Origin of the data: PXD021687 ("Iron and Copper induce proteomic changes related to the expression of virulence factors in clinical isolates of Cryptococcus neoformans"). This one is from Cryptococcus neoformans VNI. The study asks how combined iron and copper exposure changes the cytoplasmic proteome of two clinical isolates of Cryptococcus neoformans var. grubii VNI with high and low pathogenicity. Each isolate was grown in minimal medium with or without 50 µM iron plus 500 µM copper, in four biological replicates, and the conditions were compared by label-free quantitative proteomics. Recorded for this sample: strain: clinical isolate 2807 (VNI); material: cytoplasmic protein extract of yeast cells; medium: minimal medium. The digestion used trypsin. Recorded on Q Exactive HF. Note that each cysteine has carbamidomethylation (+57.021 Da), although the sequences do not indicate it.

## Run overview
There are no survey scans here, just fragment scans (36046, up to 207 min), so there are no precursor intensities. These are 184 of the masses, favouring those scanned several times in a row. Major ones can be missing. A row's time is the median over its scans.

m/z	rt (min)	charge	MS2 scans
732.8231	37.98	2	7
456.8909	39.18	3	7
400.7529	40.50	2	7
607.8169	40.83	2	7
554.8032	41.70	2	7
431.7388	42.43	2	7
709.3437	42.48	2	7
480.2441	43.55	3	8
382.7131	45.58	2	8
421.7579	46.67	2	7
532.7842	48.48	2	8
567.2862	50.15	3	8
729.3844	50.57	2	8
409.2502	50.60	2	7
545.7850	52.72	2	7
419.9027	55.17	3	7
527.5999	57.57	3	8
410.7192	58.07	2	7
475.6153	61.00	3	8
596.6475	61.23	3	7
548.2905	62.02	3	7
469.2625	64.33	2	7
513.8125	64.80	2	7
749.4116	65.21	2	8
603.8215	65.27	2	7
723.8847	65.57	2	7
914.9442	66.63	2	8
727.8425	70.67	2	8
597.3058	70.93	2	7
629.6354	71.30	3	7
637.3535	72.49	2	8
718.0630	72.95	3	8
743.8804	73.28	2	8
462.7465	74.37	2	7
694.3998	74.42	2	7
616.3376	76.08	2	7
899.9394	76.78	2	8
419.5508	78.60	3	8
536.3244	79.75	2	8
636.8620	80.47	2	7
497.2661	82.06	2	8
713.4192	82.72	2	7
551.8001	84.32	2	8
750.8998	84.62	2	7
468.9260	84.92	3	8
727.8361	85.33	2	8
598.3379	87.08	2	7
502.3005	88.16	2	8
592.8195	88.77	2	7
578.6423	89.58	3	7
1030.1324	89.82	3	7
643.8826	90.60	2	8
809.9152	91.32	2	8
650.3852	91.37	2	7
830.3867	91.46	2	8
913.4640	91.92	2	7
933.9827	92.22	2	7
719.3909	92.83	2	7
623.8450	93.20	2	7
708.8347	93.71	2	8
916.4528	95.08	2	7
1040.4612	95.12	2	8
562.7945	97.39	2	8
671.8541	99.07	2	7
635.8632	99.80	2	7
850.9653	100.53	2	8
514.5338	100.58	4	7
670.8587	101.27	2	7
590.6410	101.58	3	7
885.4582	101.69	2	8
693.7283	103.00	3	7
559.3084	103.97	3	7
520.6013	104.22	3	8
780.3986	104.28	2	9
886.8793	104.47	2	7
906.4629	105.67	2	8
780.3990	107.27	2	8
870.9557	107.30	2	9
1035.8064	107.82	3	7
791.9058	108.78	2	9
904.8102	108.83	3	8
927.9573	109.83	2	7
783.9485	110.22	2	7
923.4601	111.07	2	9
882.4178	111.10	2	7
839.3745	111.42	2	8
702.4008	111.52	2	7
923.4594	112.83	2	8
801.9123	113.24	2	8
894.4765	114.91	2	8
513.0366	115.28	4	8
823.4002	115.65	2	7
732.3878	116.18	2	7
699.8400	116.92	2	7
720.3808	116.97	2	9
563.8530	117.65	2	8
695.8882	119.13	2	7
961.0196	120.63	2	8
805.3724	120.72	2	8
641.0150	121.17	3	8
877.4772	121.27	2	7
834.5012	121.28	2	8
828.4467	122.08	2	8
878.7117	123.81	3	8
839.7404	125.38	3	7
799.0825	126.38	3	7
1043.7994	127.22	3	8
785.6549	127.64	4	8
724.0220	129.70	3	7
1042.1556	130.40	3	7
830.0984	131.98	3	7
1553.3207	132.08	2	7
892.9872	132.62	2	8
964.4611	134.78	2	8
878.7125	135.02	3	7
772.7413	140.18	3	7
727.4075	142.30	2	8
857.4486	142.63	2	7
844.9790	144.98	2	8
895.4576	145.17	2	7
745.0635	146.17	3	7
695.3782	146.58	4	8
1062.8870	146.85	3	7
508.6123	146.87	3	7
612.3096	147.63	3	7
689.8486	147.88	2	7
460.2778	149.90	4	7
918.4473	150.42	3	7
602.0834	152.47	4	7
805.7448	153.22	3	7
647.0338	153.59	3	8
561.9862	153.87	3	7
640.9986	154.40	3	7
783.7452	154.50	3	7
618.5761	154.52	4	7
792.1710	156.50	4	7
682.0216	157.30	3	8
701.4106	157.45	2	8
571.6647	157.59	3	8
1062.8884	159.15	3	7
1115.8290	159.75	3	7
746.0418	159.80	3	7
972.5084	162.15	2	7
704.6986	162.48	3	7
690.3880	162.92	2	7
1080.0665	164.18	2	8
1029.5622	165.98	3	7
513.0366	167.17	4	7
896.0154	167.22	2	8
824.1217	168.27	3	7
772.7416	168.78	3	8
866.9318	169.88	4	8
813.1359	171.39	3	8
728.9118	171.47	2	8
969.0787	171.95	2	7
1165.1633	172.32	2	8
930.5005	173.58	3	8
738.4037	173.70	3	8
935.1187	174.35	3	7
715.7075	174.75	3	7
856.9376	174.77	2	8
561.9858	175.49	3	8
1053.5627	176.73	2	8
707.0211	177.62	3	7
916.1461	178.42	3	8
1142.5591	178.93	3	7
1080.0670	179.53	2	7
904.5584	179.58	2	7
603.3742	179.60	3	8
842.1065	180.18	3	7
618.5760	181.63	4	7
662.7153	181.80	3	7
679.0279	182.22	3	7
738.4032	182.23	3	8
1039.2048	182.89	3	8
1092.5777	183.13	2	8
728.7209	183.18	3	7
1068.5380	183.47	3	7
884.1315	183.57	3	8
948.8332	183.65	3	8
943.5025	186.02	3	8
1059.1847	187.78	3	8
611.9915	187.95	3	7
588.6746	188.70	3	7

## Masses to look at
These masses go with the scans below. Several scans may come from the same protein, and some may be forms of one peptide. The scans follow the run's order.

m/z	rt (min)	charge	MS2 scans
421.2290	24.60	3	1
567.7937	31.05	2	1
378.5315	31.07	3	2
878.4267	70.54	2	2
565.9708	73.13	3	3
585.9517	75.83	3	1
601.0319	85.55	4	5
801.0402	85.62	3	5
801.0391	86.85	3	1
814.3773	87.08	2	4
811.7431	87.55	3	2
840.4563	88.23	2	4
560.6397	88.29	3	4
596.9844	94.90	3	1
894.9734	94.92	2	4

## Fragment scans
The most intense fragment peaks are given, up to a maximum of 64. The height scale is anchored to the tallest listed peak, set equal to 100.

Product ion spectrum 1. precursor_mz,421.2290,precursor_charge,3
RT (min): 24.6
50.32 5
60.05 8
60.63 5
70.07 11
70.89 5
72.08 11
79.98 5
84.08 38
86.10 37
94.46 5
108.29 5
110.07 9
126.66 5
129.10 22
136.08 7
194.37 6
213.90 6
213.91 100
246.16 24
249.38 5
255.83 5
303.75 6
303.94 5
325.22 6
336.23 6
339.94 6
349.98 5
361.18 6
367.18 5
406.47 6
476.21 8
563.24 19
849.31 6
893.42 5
Ions assigned: 84.08 Imm-K-NH3; 86.10 Imm-L/I; 246.16 y2; 563.24 y5; 476.21 y4; 60.05 Imm-S; 361.18 y3
Likeliest peptide: KTKLDISDDAR (prob. 90%)
Source protein: non-chaperonin molecular chaperone ATPase (CNAG_00334, J9VEL7)

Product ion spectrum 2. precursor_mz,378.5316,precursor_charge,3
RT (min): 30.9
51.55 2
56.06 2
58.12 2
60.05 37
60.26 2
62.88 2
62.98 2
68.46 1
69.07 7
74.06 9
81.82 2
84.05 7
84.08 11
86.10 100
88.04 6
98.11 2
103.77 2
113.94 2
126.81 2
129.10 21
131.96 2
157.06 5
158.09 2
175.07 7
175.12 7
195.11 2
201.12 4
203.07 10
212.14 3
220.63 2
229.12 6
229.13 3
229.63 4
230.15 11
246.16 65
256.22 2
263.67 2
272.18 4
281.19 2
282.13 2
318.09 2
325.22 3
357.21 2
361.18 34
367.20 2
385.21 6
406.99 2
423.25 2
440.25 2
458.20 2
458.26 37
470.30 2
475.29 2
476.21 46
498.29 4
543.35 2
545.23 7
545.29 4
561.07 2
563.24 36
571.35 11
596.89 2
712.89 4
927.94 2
Compared with scan 1, this peptide measures about 128.09 Da lighter. Recurring here: that scan's y2, y3, y4 and y5.
Ions assigned: 86.10 Imm-L/I; 246.16 y2; 476.21 y4; 60.05 Imm-S; 458.26 b4; 563.24 y5; 361.18 y3; 571.35 b5; 84.08 Imm-K-NH3; 230.15 b2; 203.07 internal-SD; 74.06 a1; 175.12 y1; 175.07 internal-SD-CO; 545.23 y5-H2O; 88.04 Imm-D; 229.12 internal-LD; 201.12 internal-IS; 229.63 b4²⁺; 212.14 b2-H2O; 325.22 b3-H2O; 229.13 y2-NH3; 470.30 internal-KLDI; 318.09 internal-SDD; 357.21 internal-KLD; 458.20 y4-H2O; 282.13 y5²⁺; 158.09 y1-NH3; 440.25 b4-H2O; 543.35 a5; 220.63 b4-H2O²⁺
Likeliest peptide: TKLDISDDAR (prob. 99%)
Source protein: non-chaperonin molecular chaperone ATPase (CNAG_00334, J9VEL7)

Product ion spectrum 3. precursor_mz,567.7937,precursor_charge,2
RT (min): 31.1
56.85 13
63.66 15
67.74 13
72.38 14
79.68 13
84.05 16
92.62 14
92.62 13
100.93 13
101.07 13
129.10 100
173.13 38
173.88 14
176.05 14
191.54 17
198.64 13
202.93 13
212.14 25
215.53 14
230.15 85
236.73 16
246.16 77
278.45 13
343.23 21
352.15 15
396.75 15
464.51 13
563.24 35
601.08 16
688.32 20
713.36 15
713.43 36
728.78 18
Ions assigned: 230.15 b2; 246.16 y2; 563.24 y5; 212.14 b2-H2O; 343.23 b3
Likeliest peptide: TKLDISDDAR as its M+1 isotope (prob. 45%); none of these (prob. 55%)
Source protein: non-chaperonin molecular chaperone ATPase (CNAG_00334, J9VEL7), if the peptide is right

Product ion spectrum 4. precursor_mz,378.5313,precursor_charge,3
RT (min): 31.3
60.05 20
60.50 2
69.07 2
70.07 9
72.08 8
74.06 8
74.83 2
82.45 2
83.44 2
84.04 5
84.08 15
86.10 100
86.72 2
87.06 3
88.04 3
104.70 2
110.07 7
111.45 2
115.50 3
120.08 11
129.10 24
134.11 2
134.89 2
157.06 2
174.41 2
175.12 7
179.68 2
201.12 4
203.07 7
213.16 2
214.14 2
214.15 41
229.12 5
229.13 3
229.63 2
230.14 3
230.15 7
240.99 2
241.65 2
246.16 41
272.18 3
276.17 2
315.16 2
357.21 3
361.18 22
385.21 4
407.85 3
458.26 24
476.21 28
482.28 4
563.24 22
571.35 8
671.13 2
The same precursor as scan 2 and at about the same time. Shared peaks include that scan's b4, b4²⁺, b5, y1, y2, y3, y4 and y5.
Ions assigned: 86.10 Imm-L/I; 246.16 y2; 476.21 y4; 458.26 b4; 563.24 y5; 361.18 y3; 60.05 Imm-S; 84.08 Imm-K-NH3; 571.35 b5; 74.06 a1; 230.15 b2; 175.12 y1; 203.07 internal-SD; 229.12 internal-LD; 201.12 internal-IS; 229.13 y2-NH3; 88.04 Imm-D; 357.21 internal-KLD; 229.63 b4²⁺
Likeliest peptide: TKLDISDDAR (prob. 99%)
Source protein: non-chaperonin molecular chaperone ATPase (CNAG_00334, J9VEL7)

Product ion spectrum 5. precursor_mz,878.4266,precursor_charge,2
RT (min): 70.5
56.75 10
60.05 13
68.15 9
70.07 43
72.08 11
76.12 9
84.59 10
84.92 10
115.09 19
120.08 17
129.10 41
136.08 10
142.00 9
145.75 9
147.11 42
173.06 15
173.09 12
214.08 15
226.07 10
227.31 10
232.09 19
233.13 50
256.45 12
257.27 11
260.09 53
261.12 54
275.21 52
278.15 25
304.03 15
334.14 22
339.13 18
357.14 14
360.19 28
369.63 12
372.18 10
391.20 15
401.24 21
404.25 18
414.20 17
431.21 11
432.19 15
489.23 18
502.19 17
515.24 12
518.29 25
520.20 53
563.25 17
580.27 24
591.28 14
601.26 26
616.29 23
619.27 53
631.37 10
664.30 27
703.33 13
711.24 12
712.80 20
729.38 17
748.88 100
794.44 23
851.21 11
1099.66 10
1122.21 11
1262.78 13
Ions assigned: 748.88 y12²⁺; 261.12 internal-PY; 619.27 b6; 260.09 b3; 520.20 b5; 275.21 y2; 233.13 internal-PY-CO; 70.07 Imm-P; 147.11 y1; 129.10 y1-H2O; 360.19 internal-PYV; 601.26 b6-H2O; 518.29 y4; 794.44 y6; 232.09 a3; 404.25 y3; 489.23 internal-PYVE; 339.13 b4-H2O; 502.19 b5-H2O; 173.06 b2; 391.20 internal-YLN; 357.14 b4; 591.28 a6; 703.33 internal-PYVEVD; 60.05 Imm-S; 72.08 Imm-V; 631.37 y5; 372.18 internal-NEK; 136.08 Imm-Y
Likeliest peptide: DGSPYVEVDYLNEKK (prob. 99%)
Source protein: non-chaperonin molecular chaperone ATPase (CNAG_00334, J9VEL7)

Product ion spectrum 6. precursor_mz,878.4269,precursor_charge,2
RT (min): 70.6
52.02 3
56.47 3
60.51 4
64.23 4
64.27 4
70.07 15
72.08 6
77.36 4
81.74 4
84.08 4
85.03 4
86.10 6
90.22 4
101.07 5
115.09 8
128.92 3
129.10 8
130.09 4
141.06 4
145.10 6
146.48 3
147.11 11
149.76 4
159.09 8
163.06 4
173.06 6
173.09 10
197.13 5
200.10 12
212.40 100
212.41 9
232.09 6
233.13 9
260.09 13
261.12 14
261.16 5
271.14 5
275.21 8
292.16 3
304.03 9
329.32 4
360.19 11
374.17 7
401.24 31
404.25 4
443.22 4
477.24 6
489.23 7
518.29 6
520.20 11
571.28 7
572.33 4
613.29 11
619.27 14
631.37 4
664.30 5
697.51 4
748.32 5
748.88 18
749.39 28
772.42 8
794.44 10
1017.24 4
The same precursor as scan 5 and at about the same time. Recurring here: that scan's b6, y1, y2, y3, y4, y5, y6 and y12²⁺.
Ions assigned: 749.39 y12²⁺ isotope; 748.88 y12²⁺; 70.07 Imm-P; 619.27 b6; 260.09 b3; 147.11 y1; 520.20 b5; 360.19 internal-PYV; 794.44 y6; 129.10 y1-H2O; 275.21 y2; 489.23 internal-PYVE; 173.06 b2; 518.29 y4; 86.10 Imm-L/I; 232.09 a3; 72.08 Imm-V; 748.32 b7; 404.25 y3; 631.37 y5; 84.08 Imm-K-NH3; 130.09 y1-NH3
Likeliest peptide: DGSPYVEVDYLNEKK (prob. 99%)
Source protein: non-chaperonin molecular chaperone ATPase (CNAG_00334, J9VEL7)

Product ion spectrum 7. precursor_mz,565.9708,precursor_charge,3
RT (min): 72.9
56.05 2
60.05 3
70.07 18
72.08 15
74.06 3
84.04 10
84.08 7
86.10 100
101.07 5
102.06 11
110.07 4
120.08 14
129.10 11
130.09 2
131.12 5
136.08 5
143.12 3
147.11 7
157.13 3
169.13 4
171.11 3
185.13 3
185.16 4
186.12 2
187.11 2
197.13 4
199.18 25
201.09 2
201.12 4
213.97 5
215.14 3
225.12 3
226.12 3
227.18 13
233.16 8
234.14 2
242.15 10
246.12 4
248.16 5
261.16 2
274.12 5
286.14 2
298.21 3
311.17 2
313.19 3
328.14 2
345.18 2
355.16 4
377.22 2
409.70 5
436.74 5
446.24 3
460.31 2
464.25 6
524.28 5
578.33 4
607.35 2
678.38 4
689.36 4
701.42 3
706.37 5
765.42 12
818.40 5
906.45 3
Ions assigned: 86.10 Imm-L/I; 70.07 Imm-P; 72.08 Imm-V; 120.08 Imm-F; 765.42 y7; 129.10 y1-H2O; 102.06 Imm-E; 84.04 Imm-E-H2O; 147.11 y1; 84.08 Imm-K-NH3; 464.25 b4; 818.40 b7; 409.70 b7²⁺; 248.16 y2; 101.07 Imm-Q; 678.38 y6; 201.12 internal-IS; 689.36 b6; 355.16 internal-PQE; 197.13 internal-LT-H2O; 226.12 internal-PQ; 446.24 b4-H2O; 60.05 Imm-S; 701.42 y7-CH4SO; 215.14 internal-LT; 74.06 y1²⁺; 607.35 y5; 130.09 y1-NH3; 345.18 b6²⁺; 377.22 b3; 460.31 y4
Likeliest peptide: KTFSPQEISAM(+15.99)VLTK (prob. 99%)
Source protein: non-chaperonin molecular chaperone ATPase (CNAG_00334, J9VEL7)

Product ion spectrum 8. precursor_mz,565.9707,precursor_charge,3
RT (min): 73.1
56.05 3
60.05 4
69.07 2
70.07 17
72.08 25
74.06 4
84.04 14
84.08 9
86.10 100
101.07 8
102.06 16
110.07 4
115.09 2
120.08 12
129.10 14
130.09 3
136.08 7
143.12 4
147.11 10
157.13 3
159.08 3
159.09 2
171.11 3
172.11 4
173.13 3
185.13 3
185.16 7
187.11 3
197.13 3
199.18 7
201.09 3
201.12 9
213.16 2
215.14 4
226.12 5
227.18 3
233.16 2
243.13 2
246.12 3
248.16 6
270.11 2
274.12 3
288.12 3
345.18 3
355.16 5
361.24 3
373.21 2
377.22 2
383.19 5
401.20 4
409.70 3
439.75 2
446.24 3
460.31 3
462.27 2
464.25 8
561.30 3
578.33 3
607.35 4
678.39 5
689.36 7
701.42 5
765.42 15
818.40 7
The same precursor as scan 7 and at about the same time. Shared peaks include that scan's b7²⁺, y1, y1²⁺, y2, y4, y5, y6 and y7.
Ions assigned: 86.10 Imm-L/I; 72.08 Imm-V; 70.07 Imm-P; 102.06 Imm-E; 765.42 y7; 84.04 Imm-E-H2O; 129.10 y1-H2O; 120.08 Imm-F; 147.11 y1; 84.08 Imm-K-NH3; 201.12 internal-IS; 464.25 b4; 101.07 Imm-Q; 818.40 b7; 689.36 b6; 185.16 internal-VL-CO; 248.16 y2; 678.39 y6; 226.12 internal-PQ; 355.16 internal-PQE; 701.42 y7-CH4SO; 401.20 internal-EISA; 607.35 y5; 215.14 internal-LT; 74.06 y1²⁺; 60.05 Imm-S; 173.13 internal-IS-CO; 446.24 b4-H2O; 197.13 internal-LT-H2O; 159.08 internal-SA; 345.18 b6²⁺; 460.31 y4; 561.30 b5; 361.24 y3; 130.09 y1-NH3; 409.70 b7²⁺; 243.13 internal-EI; 439.75 y8²⁺; 213.16 internal-VL; 377.22 b3
Likeliest peptide: KTFSPQEISAM(+15.99)VLTK (prob. 99%)
Source protein: non-chaperonin molecular chaperone ATPase (CNAG_00334, J9VEL7)

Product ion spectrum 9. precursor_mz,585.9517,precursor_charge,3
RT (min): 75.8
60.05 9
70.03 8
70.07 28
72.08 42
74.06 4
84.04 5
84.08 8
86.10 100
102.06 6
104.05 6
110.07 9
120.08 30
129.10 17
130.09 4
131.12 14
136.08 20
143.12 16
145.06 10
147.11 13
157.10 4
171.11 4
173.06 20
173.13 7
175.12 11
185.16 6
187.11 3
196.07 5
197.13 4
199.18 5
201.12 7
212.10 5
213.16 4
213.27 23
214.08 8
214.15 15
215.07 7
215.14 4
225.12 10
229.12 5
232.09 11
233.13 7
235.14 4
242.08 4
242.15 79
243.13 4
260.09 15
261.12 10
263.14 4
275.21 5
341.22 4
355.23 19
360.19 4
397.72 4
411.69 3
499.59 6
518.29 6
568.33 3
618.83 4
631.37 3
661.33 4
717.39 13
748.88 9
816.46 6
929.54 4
The same neutral mass as scan 5, at another charge, but 5 min later. Recurring here: that scan's b2, b3, y1, y2, y4, y5 and y12²⁺.
Ions assigned: 86.10 Imm-L/I; 72.08 Imm-V; 70.07 Imm-P; 136.08 Imm-Y; 173.06 b2; 129.10 y1-H2O; 260.09 b3; 147.11 y1; 232.09 a3; 261.12 internal-PY; 145.06 a2; 60.05 Imm-S; 748.88 y12²⁺; 84.08 Imm-K-NH3; 233.13 internal-PY-CO; 201.12 internal-VE-CO; 518.29 y4; 102.06 Imm-E; 499.59 y12³⁺; 84.04 Imm-E-H2O; 275.21 y2; 229.12 internal-VE; 618.83 y10²⁺; 360.19 internal-PYV; 242.08 b3-H2O; 74.06 y1²⁺; 235.14 internal-YV-CO; 130.09 y1-NH3; 263.14 internal-YV; 397.72 y6²⁺; 631.37 y5
Likeliest peptide: DGSPYVEVDYLNEKK (prob. 99%)
Source protein: non-chaperonin molecular chaperone ATPase (CNAG_00334, J9VEL7)

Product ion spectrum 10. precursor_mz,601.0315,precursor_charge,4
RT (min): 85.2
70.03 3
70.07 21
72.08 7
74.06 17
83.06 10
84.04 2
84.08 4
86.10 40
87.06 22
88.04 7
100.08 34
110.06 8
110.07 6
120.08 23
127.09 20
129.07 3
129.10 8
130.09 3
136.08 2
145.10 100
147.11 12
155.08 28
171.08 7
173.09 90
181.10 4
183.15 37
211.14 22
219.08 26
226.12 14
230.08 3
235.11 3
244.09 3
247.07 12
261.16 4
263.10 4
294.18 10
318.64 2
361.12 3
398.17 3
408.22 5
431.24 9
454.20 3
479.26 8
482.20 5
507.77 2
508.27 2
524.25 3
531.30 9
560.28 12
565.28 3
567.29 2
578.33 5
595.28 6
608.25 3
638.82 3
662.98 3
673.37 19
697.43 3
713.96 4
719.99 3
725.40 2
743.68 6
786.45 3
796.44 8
Ions assigned: 145.10 a2; 173.09 b2; 86.10 Imm-L/I; 155.08 b2-H2O; 120.08 Imm-F; 87.06 Imm-N; 673.37 y5; 74.06 y1²⁺; 226.12 b3-H2O; 147.11 y1; 560.28 y4; 294.18 y2; 431.24 y3; 129.10 y1-H2O; 88.04 Imm-D; 110.07 Imm-H; 743.68 y20³⁺; 84.08 Imm-K-NH3; 263.10 internal-DF; 244.09 internal-AGD; 786.45 y6; 130.09 y1-NH3; 230.08 internal-DN; 129.07 internal-AG; 565.28 y9²⁺; 235.11 internal-DF-CO; 398.17 b5-H2O; 638.82 y10²⁺; 719.99 y19³⁺; 508.27 y8²⁺ isotope; 507.77 y8²⁺; 84.04 Imm-E-H2O; 318.64 b7-H2O²⁺
Likeliest peptide: ATAGDTHLGGEDFDNNLLEHFK (prob. 99%)
Source protein: non-chaperonin molecular chaperone ATPase (CNAG_00334, J9VEL7)

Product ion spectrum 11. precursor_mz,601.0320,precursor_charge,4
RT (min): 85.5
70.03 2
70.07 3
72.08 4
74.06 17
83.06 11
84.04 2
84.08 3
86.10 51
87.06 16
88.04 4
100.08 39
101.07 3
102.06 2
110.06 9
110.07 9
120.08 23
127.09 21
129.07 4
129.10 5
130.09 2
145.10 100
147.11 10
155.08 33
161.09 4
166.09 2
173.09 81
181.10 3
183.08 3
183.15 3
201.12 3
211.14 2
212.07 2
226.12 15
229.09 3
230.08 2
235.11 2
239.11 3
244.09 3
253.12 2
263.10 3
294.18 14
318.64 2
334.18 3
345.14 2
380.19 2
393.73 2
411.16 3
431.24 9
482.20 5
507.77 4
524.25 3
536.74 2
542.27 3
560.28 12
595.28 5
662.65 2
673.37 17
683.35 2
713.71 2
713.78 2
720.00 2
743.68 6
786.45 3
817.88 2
Same precursor as scan 10 and at about the same time. Recurring here: scan 10's y2, y3, y4, y5, y6, y8²⁺, y19³⁺ and y20³⁺.
Ions assigned: 145.10 a2; 173.09 b2; 86.10 Imm-L/I; 155.08 b2-H2O; 120.08 Imm-F; 673.37 y5; 74.06 y1²⁺; 87.06 Imm-N; 226.12 b3-H2O; 294.18 y2; 560.28 y4; 147.11 y1; 431.24 y3; 110.07 Imm-H; 743.68 y20³⁺; 129.10 y1-H2O; 129.07 internal-AG; 88.04 Imm-D; 507.77 y8²⁺; 229.09 internal-NN; 84.08 Imm-K-NH3; 263.10 internal-DF; 786.45 y6; 101.07 internal-AG-CO; 244.09 internal-AGD; 411.16 internal-GDTH; 542.27 y4-H2O; 239.11 internal-TH; 102.06 Imm-E; 720.00 y19³⁺; 230.08 internal-DN; 393.73 y6²⁺; 235.11 internal-DF-CO; 130.09 y1-NH3; 84.04 Imm-E-H2O; 817.88 y14²⁺; 380.19 internal-LEH; 318.64 b7-H2O²⁺; 345.14 internal-TAGD; 662.65 y17³⁺
Likeliest peptide: ATAGDTHLGGEDFDNNLLEHFK (prob. 99%)
Source protein: non-chaperonin molecular chaperone ATPase (CNAG_00334, J9VEL7)

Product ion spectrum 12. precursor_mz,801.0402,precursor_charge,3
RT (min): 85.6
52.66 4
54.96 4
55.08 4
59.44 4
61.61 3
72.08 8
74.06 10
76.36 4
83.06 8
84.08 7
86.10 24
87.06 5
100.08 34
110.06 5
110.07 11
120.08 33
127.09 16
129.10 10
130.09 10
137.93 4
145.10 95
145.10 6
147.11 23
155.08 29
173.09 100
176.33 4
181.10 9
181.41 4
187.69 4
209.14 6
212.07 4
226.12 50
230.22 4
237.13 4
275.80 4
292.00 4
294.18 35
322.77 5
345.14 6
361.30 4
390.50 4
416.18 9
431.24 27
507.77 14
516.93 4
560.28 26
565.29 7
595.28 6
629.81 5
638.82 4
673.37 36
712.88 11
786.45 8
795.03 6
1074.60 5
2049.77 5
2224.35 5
Same neutral mass as scan 11, in a different charge state and at about the same time. Shared peaks include that scan's y1, y1²⁺, y2, y3, y4, y5, y6 and y8²⁺.
Ions assigned: 173.09 b2; 145.10 a2; 226.12 b3-H2O; 673.37 y5; 294.18 y2; 120.08 Imm-F; 155.08 b2-H2O; 431.24 y3; 560.28 y4; 86.10 Imm-L/I; 147.11 y1; 507.77 y8²⁺; 110.07 Imm-H; 130.09 y1-NH3; 129.10 y1-H2O; 74.06 y1²⁺; 416.18 b5; 786.45 y6; 565.29 y9²⁺; 84.08 Imm-K-NH3; 345.14 internal-TAGD; 795.03 precursor-H2O³⁺; 629.81 y10-H2O²⁺; 87.06 Imm-N; 638.82 y10²⁺
Likeliest peptide: ATAGDTHLGGEDFDNNLLEHFK (prob. 99%)
Source protein: non-chaperonin molecular chaperone ATPase (CNAG_00334, J9VEL7)

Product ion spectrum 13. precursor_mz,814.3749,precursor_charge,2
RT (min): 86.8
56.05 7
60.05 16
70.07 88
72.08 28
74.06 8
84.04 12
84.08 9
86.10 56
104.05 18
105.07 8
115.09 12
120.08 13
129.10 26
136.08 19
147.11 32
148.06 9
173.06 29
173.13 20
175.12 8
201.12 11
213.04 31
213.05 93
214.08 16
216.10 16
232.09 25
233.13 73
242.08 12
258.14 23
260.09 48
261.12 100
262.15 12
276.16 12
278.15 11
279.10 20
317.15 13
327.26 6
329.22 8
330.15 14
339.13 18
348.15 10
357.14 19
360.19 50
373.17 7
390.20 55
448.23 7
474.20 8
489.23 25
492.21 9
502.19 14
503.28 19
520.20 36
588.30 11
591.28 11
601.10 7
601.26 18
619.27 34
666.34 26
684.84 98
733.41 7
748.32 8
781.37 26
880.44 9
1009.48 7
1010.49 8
Relative to scan 9, this peptide measures about 128.10 Da lighter. The peaks in common include that scan's b2, b3 and y1. Moved by the same mass, divided by the ion's charge: that scan's y4 to 390.20 (y3 here), y5 to 503.28 (y4 here), y12²⁺ to 684.84 (y11²⁺ here).
Ions assigned: 261.12 internal-PY; 684.84 y11²⁺; 70.07 Imm-P; 233.13 internal-PY-CO; 86.10 Imm-L/I; 390.20 y3; 360.19 internal-PYV; 260.09 b3; 520.20 b5; 619.27 b6; 147.11 y1; 173.06 b2; 72.08 Imm-V; 129.10 y1-H2O; 781.37 y6; 666.34 y5; 232.09 a3; 489.23 internal-PYVE; 258.14 y2-H2O; 136.08 Imm-Y; 503.28 y4; 357.14 b4; 339.13 b4-H2O; 601.26 b6-H2O; 60.05 Imm-S; 330.15 internal-SPY-H2O; 502.19 b5-H2O; 242.08 b3-H2O; 276.16 y2; 84.04 Imm-E-H2O; 588.30 internal-PYVEV; 591.28 a6; 348.15 internal-SPY; 84.08 Imm-K-NH3; 492.21 a5; 880.44 y7; 1010.49 y8 isotope; 748.32 b7; 373.17 y3-NH3; 1009.48 y8
Likeliest peptide: DGSPYVEVDYLNEK (prob. 99%)
Source protein: non-chaperonin molecular chaperone ATPase (CNAG_00334, J9VEL7)

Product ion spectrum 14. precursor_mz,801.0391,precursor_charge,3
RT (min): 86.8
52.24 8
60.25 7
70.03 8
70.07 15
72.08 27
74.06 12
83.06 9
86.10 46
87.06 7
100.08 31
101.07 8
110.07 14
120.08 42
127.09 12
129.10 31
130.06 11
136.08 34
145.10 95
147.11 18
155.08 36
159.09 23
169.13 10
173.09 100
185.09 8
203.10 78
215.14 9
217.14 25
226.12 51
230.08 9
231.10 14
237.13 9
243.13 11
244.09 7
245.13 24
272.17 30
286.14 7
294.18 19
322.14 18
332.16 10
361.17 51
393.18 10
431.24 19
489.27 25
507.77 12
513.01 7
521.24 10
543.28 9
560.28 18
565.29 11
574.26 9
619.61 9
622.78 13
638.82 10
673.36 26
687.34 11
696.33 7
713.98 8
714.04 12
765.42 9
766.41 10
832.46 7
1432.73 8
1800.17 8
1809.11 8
Same neutral mass as scan 10, at another charge, but 2 min later. Shared peaks include that scan's y1²⁺, y2, y3, y4, y5, y8²⁺, y9²⁺ and y10²⁺.
Ions assigned: 173.09 b2; 145.10 a2; 226.12 b3-H2O; 86.10 Imm-L/I; 120.08 Imm-F; 155.08 b2-H2O; 129.10 y1-H2O; 673.36 y5; 431.24 y3; 294.18 y2; 147.11 y1; 560.28 y4; 110.07 Imm-H; 74.06 y1²⁺; 507.77 y8²⁺; 243.13 internal-LE; 565.29 y9²⁺; 638.82 y10²⁺; 215.14 internal-LE-CO; 230.08 internal-DN; 244.09 internal-AGD; 696.33 y11²⁺; 87.06 Imm-N
Likeliest peptide: ATAGDTHLGGEDFDNNLLEHFK (prob. 90%)
Source protein: non-chaperonin molecular chaperone ATPase (CNAG_00334, J9VEL7)

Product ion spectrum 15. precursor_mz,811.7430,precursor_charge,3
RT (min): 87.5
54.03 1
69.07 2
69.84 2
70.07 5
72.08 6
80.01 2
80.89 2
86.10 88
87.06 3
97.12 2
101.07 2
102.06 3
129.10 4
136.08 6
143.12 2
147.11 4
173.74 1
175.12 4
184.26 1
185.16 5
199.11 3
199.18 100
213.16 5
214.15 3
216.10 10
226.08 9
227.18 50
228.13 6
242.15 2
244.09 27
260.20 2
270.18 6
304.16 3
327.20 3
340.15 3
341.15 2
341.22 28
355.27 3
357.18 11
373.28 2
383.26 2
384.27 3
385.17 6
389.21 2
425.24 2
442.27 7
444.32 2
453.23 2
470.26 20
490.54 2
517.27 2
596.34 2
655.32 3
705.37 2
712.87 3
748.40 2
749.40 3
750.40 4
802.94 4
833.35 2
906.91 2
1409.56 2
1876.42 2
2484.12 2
Ions assigned: 199.18 a2; 86.10 Imm-L/I; 227.18 b2; 341.22 b3; 244.09 internal-NE; 470.26 b4; 357.18 internal-INE; 216.10 internal-NE-CO; 226.08 internal-NE-H2O; 442.27 a4; 136.08 Imm-Y; 228.13 internal-IN; 70.07 Imm-P; 175.12 y1; 87.06 Imm-N; 327.20 internal-AAAI; 102.06 Imm-E; 304.16 y2; 199.11 internal-PT; 453.23 b4-NH3; 341.15 internal-NEP
Likeliest peptide: IINEPTAAAIAYGLDEKTEEER (prob. 60%); none of these (prob. 40%)
Source protein: non-chaperonin molecular chaperone ATPase (CNAG_00334, J9VEL7), if the peptide is right

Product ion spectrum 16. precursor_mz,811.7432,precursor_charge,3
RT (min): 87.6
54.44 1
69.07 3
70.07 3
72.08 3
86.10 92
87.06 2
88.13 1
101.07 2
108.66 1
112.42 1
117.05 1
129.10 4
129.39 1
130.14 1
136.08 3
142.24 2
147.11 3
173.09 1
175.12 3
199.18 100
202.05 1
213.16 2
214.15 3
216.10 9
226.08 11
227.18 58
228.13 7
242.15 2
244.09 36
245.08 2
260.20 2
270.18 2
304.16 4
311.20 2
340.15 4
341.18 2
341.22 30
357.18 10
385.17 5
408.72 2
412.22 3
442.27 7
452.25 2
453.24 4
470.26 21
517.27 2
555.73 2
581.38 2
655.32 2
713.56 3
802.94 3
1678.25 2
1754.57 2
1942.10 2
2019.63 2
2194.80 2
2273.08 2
Ions assigned: 199.18 a2; 86.10 Imm-L/I; 227.18 b2; 244.09 internal-NE; 341.22 b3; 470.26 b4; 226.08 internal-NE-H2O; 357.18 internal-INE; 216.10 internal-NE-CO; 442.27 a4; 228.13 internal-IN; 304.16 y2; 453.24 b4-NH3; 70.07 Imm-P; 175.12 y1; 136.08 Imm-Y; 412.22 internal-PTAAA; 341.18 internal-PTAA; 87.06 Imm-N; 245.08 internal-DE; 452.25 b4-H2O; 173.09 internal-TA
Likeliest peptide: IINEPTAAAIAYGLDEKTEEER (prob. 60%); none of these (prob. 40%)
Source protein: non-chaperonin molecular chaperone ATPase (CNAG_00334, J9VEL7), if the peptide is right

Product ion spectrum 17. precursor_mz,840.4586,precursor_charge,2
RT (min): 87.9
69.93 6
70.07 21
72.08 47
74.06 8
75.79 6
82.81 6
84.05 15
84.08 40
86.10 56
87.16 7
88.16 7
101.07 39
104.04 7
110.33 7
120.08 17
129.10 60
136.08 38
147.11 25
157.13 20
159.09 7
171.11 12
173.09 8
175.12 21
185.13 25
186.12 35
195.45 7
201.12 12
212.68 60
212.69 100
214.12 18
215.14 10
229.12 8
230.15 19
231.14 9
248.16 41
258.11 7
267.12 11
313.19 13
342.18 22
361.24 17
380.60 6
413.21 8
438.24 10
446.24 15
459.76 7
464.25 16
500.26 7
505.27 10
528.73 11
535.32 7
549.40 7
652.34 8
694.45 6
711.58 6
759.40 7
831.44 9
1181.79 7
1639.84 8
Compared with scan 8, this peptide measures about 15.99 Da lighter. The peaks in common include scan 8's b4, y1, y2 and y3.
Ions assigned: 129.10 y1-H2O; 86.10 Imm-L/I; 72.08 Imm-V; 248.16 y2; 84.08 Imm-K-NH3; 101.07 Imm-Q; 147.11 y1; 70.07 Imm-P; 230.15 b2; 361.24 y3; 120.08 Imm-F; 464.25 b4; 446.24 b4-H2O; 84.05 Imm-E-H2O; 831.44 precursor-H2O²⁺; 74.06 Imm-T
Likeliest peptide: KTFSPQEISAMVLTK (prob. 90%)
Source protein: non-chaperonin molecular chaperone ATPase (CNAG_00334, J9VEL7)

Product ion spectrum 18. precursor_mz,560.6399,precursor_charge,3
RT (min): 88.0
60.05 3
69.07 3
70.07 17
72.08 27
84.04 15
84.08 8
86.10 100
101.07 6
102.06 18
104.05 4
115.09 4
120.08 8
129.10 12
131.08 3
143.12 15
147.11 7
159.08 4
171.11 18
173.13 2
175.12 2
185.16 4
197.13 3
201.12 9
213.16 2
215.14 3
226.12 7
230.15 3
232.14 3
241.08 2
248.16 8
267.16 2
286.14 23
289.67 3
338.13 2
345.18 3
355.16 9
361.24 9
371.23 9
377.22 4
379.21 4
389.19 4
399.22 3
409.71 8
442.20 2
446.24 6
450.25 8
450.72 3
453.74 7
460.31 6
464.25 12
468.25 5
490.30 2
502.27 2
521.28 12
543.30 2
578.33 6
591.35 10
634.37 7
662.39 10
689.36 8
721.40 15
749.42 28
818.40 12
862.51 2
The same neutral mass as scan 17, at another charge and at about the same time. The peaks in common include scan 17's b2, b4, y1, y2 and y3.
Ions assigned: 86.10 Imm-L/I; 749.42 y7; 72.08 Imm-V; 102.06 Imm-E; 70.07 Imm-P; 84.04 Imm-E-H2O; 464.25 b4; 129.10 y1-H2O; 818.40 b7; 662.39 y6; 591.35 y5; 361.24 y3; 201.12 internal-IS; 355.16 internal-PQE; 84.08 Imm-K-NH3; 689.36 b6; 120.08 Imm-F; 409.71 b7²⁺; 248.16 y2; 147.11 y1; 226.12 internal-PQ; 460.31 y4; 101.07 Imm-Q; 446.24 b4-H2O; 468.25 internal-PQEI; 185.16 internal-VL-CO; 104.05 Imm-M; 377.22 b3; 159.08 internal-SA; 389.19 internal-SAMV; 215.14 internal-LT; 131.08 internal-SA-CO; 197.13 internal-LT-H2O; 230.15 b2; 345.18 b6²⁺; 60.05 Imm-S; 442.20 internal-SPQE; 862.51 y8; 213.16 internal-VL; 173.13 internal-IS-CO
Likeliest peptide: KTFSPQEISAMVLTK (prob. 99%)
Source protein: non-chaperonin molecular chaperone ATPase (CNAG_00334, J9VEL7)
Looks chimeric with: VADISLAAFGR/2 at m/z 560.31, with 171.11 b2; 175.12 y1; 232.14 y2; 286.14 b3; 379.21 y3; 399.22 b4; 450.25 y4; 521.28 y5; 634.37 y6; 721.40 y7

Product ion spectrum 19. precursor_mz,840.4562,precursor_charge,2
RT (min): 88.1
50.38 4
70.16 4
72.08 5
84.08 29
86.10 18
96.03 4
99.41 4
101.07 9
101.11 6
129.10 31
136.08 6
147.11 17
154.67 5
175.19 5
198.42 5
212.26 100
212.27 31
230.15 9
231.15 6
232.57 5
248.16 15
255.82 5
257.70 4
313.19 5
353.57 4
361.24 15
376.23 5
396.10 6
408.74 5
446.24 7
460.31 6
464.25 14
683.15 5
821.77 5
The same neutral mass as scan 18, in a different charge state and at about the same time. Shared peaks include scan 18's b2, b4, y1, y2, y3 and y4.
Ions assigned: 129.10 y1-H2O; 84.08 Imm-K-NH3; 86.10 Imm-L/I; 147.11 y1; 361.24 y3; 248.16 y2; 464.25 b4; 101.07 Imm-Q; 230.15 b2; 446.24 b4-H2O; 460.31 y4; 101.11 a1; 72.08 Imm-V
Likeliest peptide: KTFSPQEISAMVLTK (prob. 90%)
Source protein: non-chaperonin molecular chaperone ATPase (CNAG_00334, J9VEL7)

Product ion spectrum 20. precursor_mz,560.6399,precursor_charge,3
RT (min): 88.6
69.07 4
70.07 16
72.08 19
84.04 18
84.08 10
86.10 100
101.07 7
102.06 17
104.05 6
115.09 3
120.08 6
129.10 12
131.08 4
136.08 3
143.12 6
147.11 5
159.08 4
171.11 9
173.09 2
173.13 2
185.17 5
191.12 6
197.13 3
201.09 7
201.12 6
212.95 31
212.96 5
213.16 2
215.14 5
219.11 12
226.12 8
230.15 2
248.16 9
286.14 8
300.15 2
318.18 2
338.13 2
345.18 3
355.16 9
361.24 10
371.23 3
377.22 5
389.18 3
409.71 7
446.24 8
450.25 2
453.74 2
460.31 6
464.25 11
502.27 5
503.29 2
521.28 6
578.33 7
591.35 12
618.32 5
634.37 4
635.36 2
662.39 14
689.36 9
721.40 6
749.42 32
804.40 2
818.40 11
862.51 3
The same precursor as scan 18. The peaks in common include that scan's y1, y2, y3, y4, y5, y6, y7 and y8.
Ions assigned: 86.10 Imm-L/I; 749.42 y7; 72.08 Imm-V; 84.04 Imm-E-H2O; 102.06 Imm-E; 70.07 Imm-P; 662.39 y6; 129.10 y1-H2O; 591.35 y5; 818.40 b7; 464.25 b4; 84.08 Imm-K-NH3; 361.24 y3; 355.16 internal-PQE; 689.36 b6; 248.16 y2; 226.12 internal-PQ; 446.24 b4-H2O; 409.71 b7²⁺; 101.07 Imm-Q; 201.12 internal-IS; 460.31 y4; 104.05 Imm-M; 120.08 Imm-F; 147.11 y1; 185.17 internal-VL-CO; 215.14 internal-LT; 377.22 b3; 131.08 internal-SA-CO; 159.08 internal-SA; 197.13 internal-LT-H2O; 862.51 y8; 389.18 internal-SAMV; 345.18 b6²⁺; 230.15 b2; 173.13 internal-IS-CO; 213.16 internal-VL
Likeliest peptide: KTFSPQEISAMVLTK (prob. 99%)
Source protein: non-chaperonin molecular chaperone ATPase (CNAG_00334, J9VEL7)

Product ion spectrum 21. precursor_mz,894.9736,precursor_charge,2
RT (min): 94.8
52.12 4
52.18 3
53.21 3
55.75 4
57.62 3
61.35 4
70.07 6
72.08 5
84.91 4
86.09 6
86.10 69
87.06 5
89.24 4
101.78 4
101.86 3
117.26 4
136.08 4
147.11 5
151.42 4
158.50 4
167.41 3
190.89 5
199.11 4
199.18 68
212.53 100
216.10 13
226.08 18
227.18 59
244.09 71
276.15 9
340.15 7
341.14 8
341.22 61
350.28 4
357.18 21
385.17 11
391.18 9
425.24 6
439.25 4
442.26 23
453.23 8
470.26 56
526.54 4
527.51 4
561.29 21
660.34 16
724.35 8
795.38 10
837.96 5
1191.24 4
Ions assigned: 244.09 internal-NE; 86.10 Imm-L/I; 199.18 a2; 341.22 b3; 227.18 b2; 470.26 b4; 442.26 a4; 561.29 y5; 357.18 internal-INE; 226.08 internal-NE-H2O; 660.34 y13²⁺; 216.10 internal-NE-CO; 795.38 y7; 391.18 y3; 276.15 y2; 724.35 y6; 453.23 b4-NH3; 341.14 internal-NEP; 70.07 Imm-P; 147.11 y1; 87.06 Imm-N; 136.08 Imm-Y; 199.11 internal-PT
Likeliest peptide: IINEPTAAAIAYGLDEK (prob. 99%)
Source protein: non-chaperonin molecular chaperone ATPase (CNAG_00334, J9VEL7)

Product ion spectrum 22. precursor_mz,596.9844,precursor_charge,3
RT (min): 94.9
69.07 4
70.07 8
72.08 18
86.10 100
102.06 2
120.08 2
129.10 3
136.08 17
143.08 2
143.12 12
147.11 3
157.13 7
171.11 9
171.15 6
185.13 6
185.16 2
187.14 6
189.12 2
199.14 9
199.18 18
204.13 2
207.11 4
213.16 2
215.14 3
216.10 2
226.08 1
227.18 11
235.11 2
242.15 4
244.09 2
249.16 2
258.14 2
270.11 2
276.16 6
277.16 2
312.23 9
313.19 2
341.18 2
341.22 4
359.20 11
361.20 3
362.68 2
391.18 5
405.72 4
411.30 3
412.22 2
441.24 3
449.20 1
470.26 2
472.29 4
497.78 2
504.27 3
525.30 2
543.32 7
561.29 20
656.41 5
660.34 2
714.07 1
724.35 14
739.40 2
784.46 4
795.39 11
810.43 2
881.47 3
The same neutral mass as scan 21, in a different charge state and at about the same time. The peaks in common include scan 21's b4, y1, y2, y3, y5, y6, y7 and y13²⁺.
Ions assigned: 86.10 Imm-L/I; 561.29 y5; 199.18 a2; 136.08 Imm-Y; 724.35 y6; 143.12 internal-GL-CO; 227.18 b2; 795.39 y7; 171.11 internal-GL; 70.07 Imm-P; 157.13 internal-AI-CO; 276.16 y2; 185.13 internal-AI; 391.18 y3; 341.22 b3; 207.11 internal-AY-CO; 881.47 b9; 147.11 y1; 129.10 y1-H2O; 504.27 y4; 258.14 y2-H2O; 244.09 internal-NE; 412.22 internal-PTAAA; 739.40 b7; 470.26 b4; 810.43 b8; 341.18 internal-PTAA; 143.08 internal-AA; 216.10 internal-NE-CO; 525.30 internal-PTAAAI; 102.06 Imm-E; 235.11 internal-AY; 660.34 y13²⁺; 362.68 y6²⁺; 449.20 internal-YGLD; 226.08 internal-NE-H2O
Likeliest peptide: IINEPTAAAIAYGLDEK (prob. 99%)
Source protein: non-chaperonin molecular chaperone ATPase (CNAG_00334, J9VEL7)
Looks chimeric with: VVLVQLAIPSR/2 at m/z 597.88, with 199.14 b2; 312.23 b3; 359.20 y3; 411.30 b4; 472.29 y4; 543.32 y5; 656.41 y6; 784.46 y7

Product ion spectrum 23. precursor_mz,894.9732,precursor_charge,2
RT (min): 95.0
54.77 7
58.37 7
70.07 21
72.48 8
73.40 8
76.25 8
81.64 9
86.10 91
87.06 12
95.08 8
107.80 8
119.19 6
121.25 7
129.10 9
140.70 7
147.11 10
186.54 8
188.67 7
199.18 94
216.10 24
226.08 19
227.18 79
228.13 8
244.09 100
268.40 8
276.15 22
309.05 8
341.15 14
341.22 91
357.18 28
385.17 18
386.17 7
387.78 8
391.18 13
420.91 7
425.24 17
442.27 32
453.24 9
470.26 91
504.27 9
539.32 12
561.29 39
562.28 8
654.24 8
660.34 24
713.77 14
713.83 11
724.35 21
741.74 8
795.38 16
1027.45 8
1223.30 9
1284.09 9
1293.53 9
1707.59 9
The same neutral mass as scan 22, in a different charge state and at about the same time. Shared peaks include scan 22's y1, y2, y3, y4, y5, y6, y7 and y13²⁺.
Ions assigned: 244.09 internal-NE; 199.18 a2; 470.26 b4; 86.10 Imm-L/I; 341.22 b3; 227.18 b2; 561.29 y5; 442.27 a4; 357.18 internal-INE; 216.10 internal-NE-CO; 660.34 y13²⁺; 276.15 y2; 70.07 Imm-P; 724.35 y6; 226.08 internal-NE-H2O; 795.38 y7; 341.15 internal-NEP; 391.18 y3; 87.06 Imm-N; 147.11 y1; 453.24 b4-NH3; 129.10 y1-H2O; 504.27 y4; 228.13 internal-IN
Likeliest peptide: IINEPTAAAIAYGLDEK (prob. 99%)
Source protein: non-chaperonin molecular chaperone ATPase (CNAG_00334, J9VEL7)

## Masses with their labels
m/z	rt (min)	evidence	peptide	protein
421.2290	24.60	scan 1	KTKLDISDDAR	non-chaperonin molecular chaperone ATPase (J9VEL7)
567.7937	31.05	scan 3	TKLDISDDAR as its M+1 isotope (only a guess)	non-chaperonin molecular chaperone ATPase (J9VEL7), if the peptide is right
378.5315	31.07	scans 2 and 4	TKLDISDDAR	non-chaperonin molecular chaperone ATPase (J9VEL7)
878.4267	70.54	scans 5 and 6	DGSPYVEVDYLNEKK	non-chaperonin molecular chaperone ATPase (J9VEL7)
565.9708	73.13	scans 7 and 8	KTFSPQEISAM(+15.99)VLTK	non-chaperonin molecular chaperone ATPase (J9VEL7)
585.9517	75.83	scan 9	DGSPYVEVDYLNEKK	non-chaperonin molecular chaperone ATPase (J9VEL7)
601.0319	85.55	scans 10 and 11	ATAGDTHLGGEDFDNNLLEHFK	non-chaperonin molecular chaperone ATPase (J9VEL7)
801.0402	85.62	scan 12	ATAGDTHLGGEDFDNNLLEHFK	non-chaperonin molecular chaperone ATPase (J9VEL7)
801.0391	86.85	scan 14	ATAGDTHLGGEDFDNNLLEHFK	non-chaperonin molecular chaperone ATPase (J9VEL7)
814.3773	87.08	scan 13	DGSPYVEVDYLNEK	non-chaperonin molecular chaperone ATPase (J9VEL7)
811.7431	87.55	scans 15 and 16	IINEPTAAAIAYGLDEKTEEER (uncertain)	non-chaperonin molecular chaperone ATPase (J9VEL7), if the peptide is right
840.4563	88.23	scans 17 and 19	KTFSPQEISAMVLTK	non-chaperonin molecular chaperone ATPase (J9VEL7)
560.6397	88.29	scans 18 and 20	KTFSPQEISAMVLTK	non-chaperonin molecular chaperone ATPase (J9VEL7)
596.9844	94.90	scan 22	IINEPTAAAIAYGLDEK	non-chaperonin molecular chaperone ATPase (J9VEL7)
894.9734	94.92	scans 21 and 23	IINEPTAAAIAYGLDEK	non-chaperonin molecular chaperone ATPase (J9VEL7)

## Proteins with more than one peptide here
- Scans 1, 2, 4, 5, 6, 7, 8, 9, 10, 11, 12, 13, 14, 17, 18, 19, 20, 21, 22 and 23: 7 peptides of non-chaperonin molecular chaperone ATPase (CNAG_00334, J9VEL7). These scans cover residues 102-130, 176-192, 225-246 and 252-262 of its 614 residues. Scans 3, 15 and 16 may belong here too.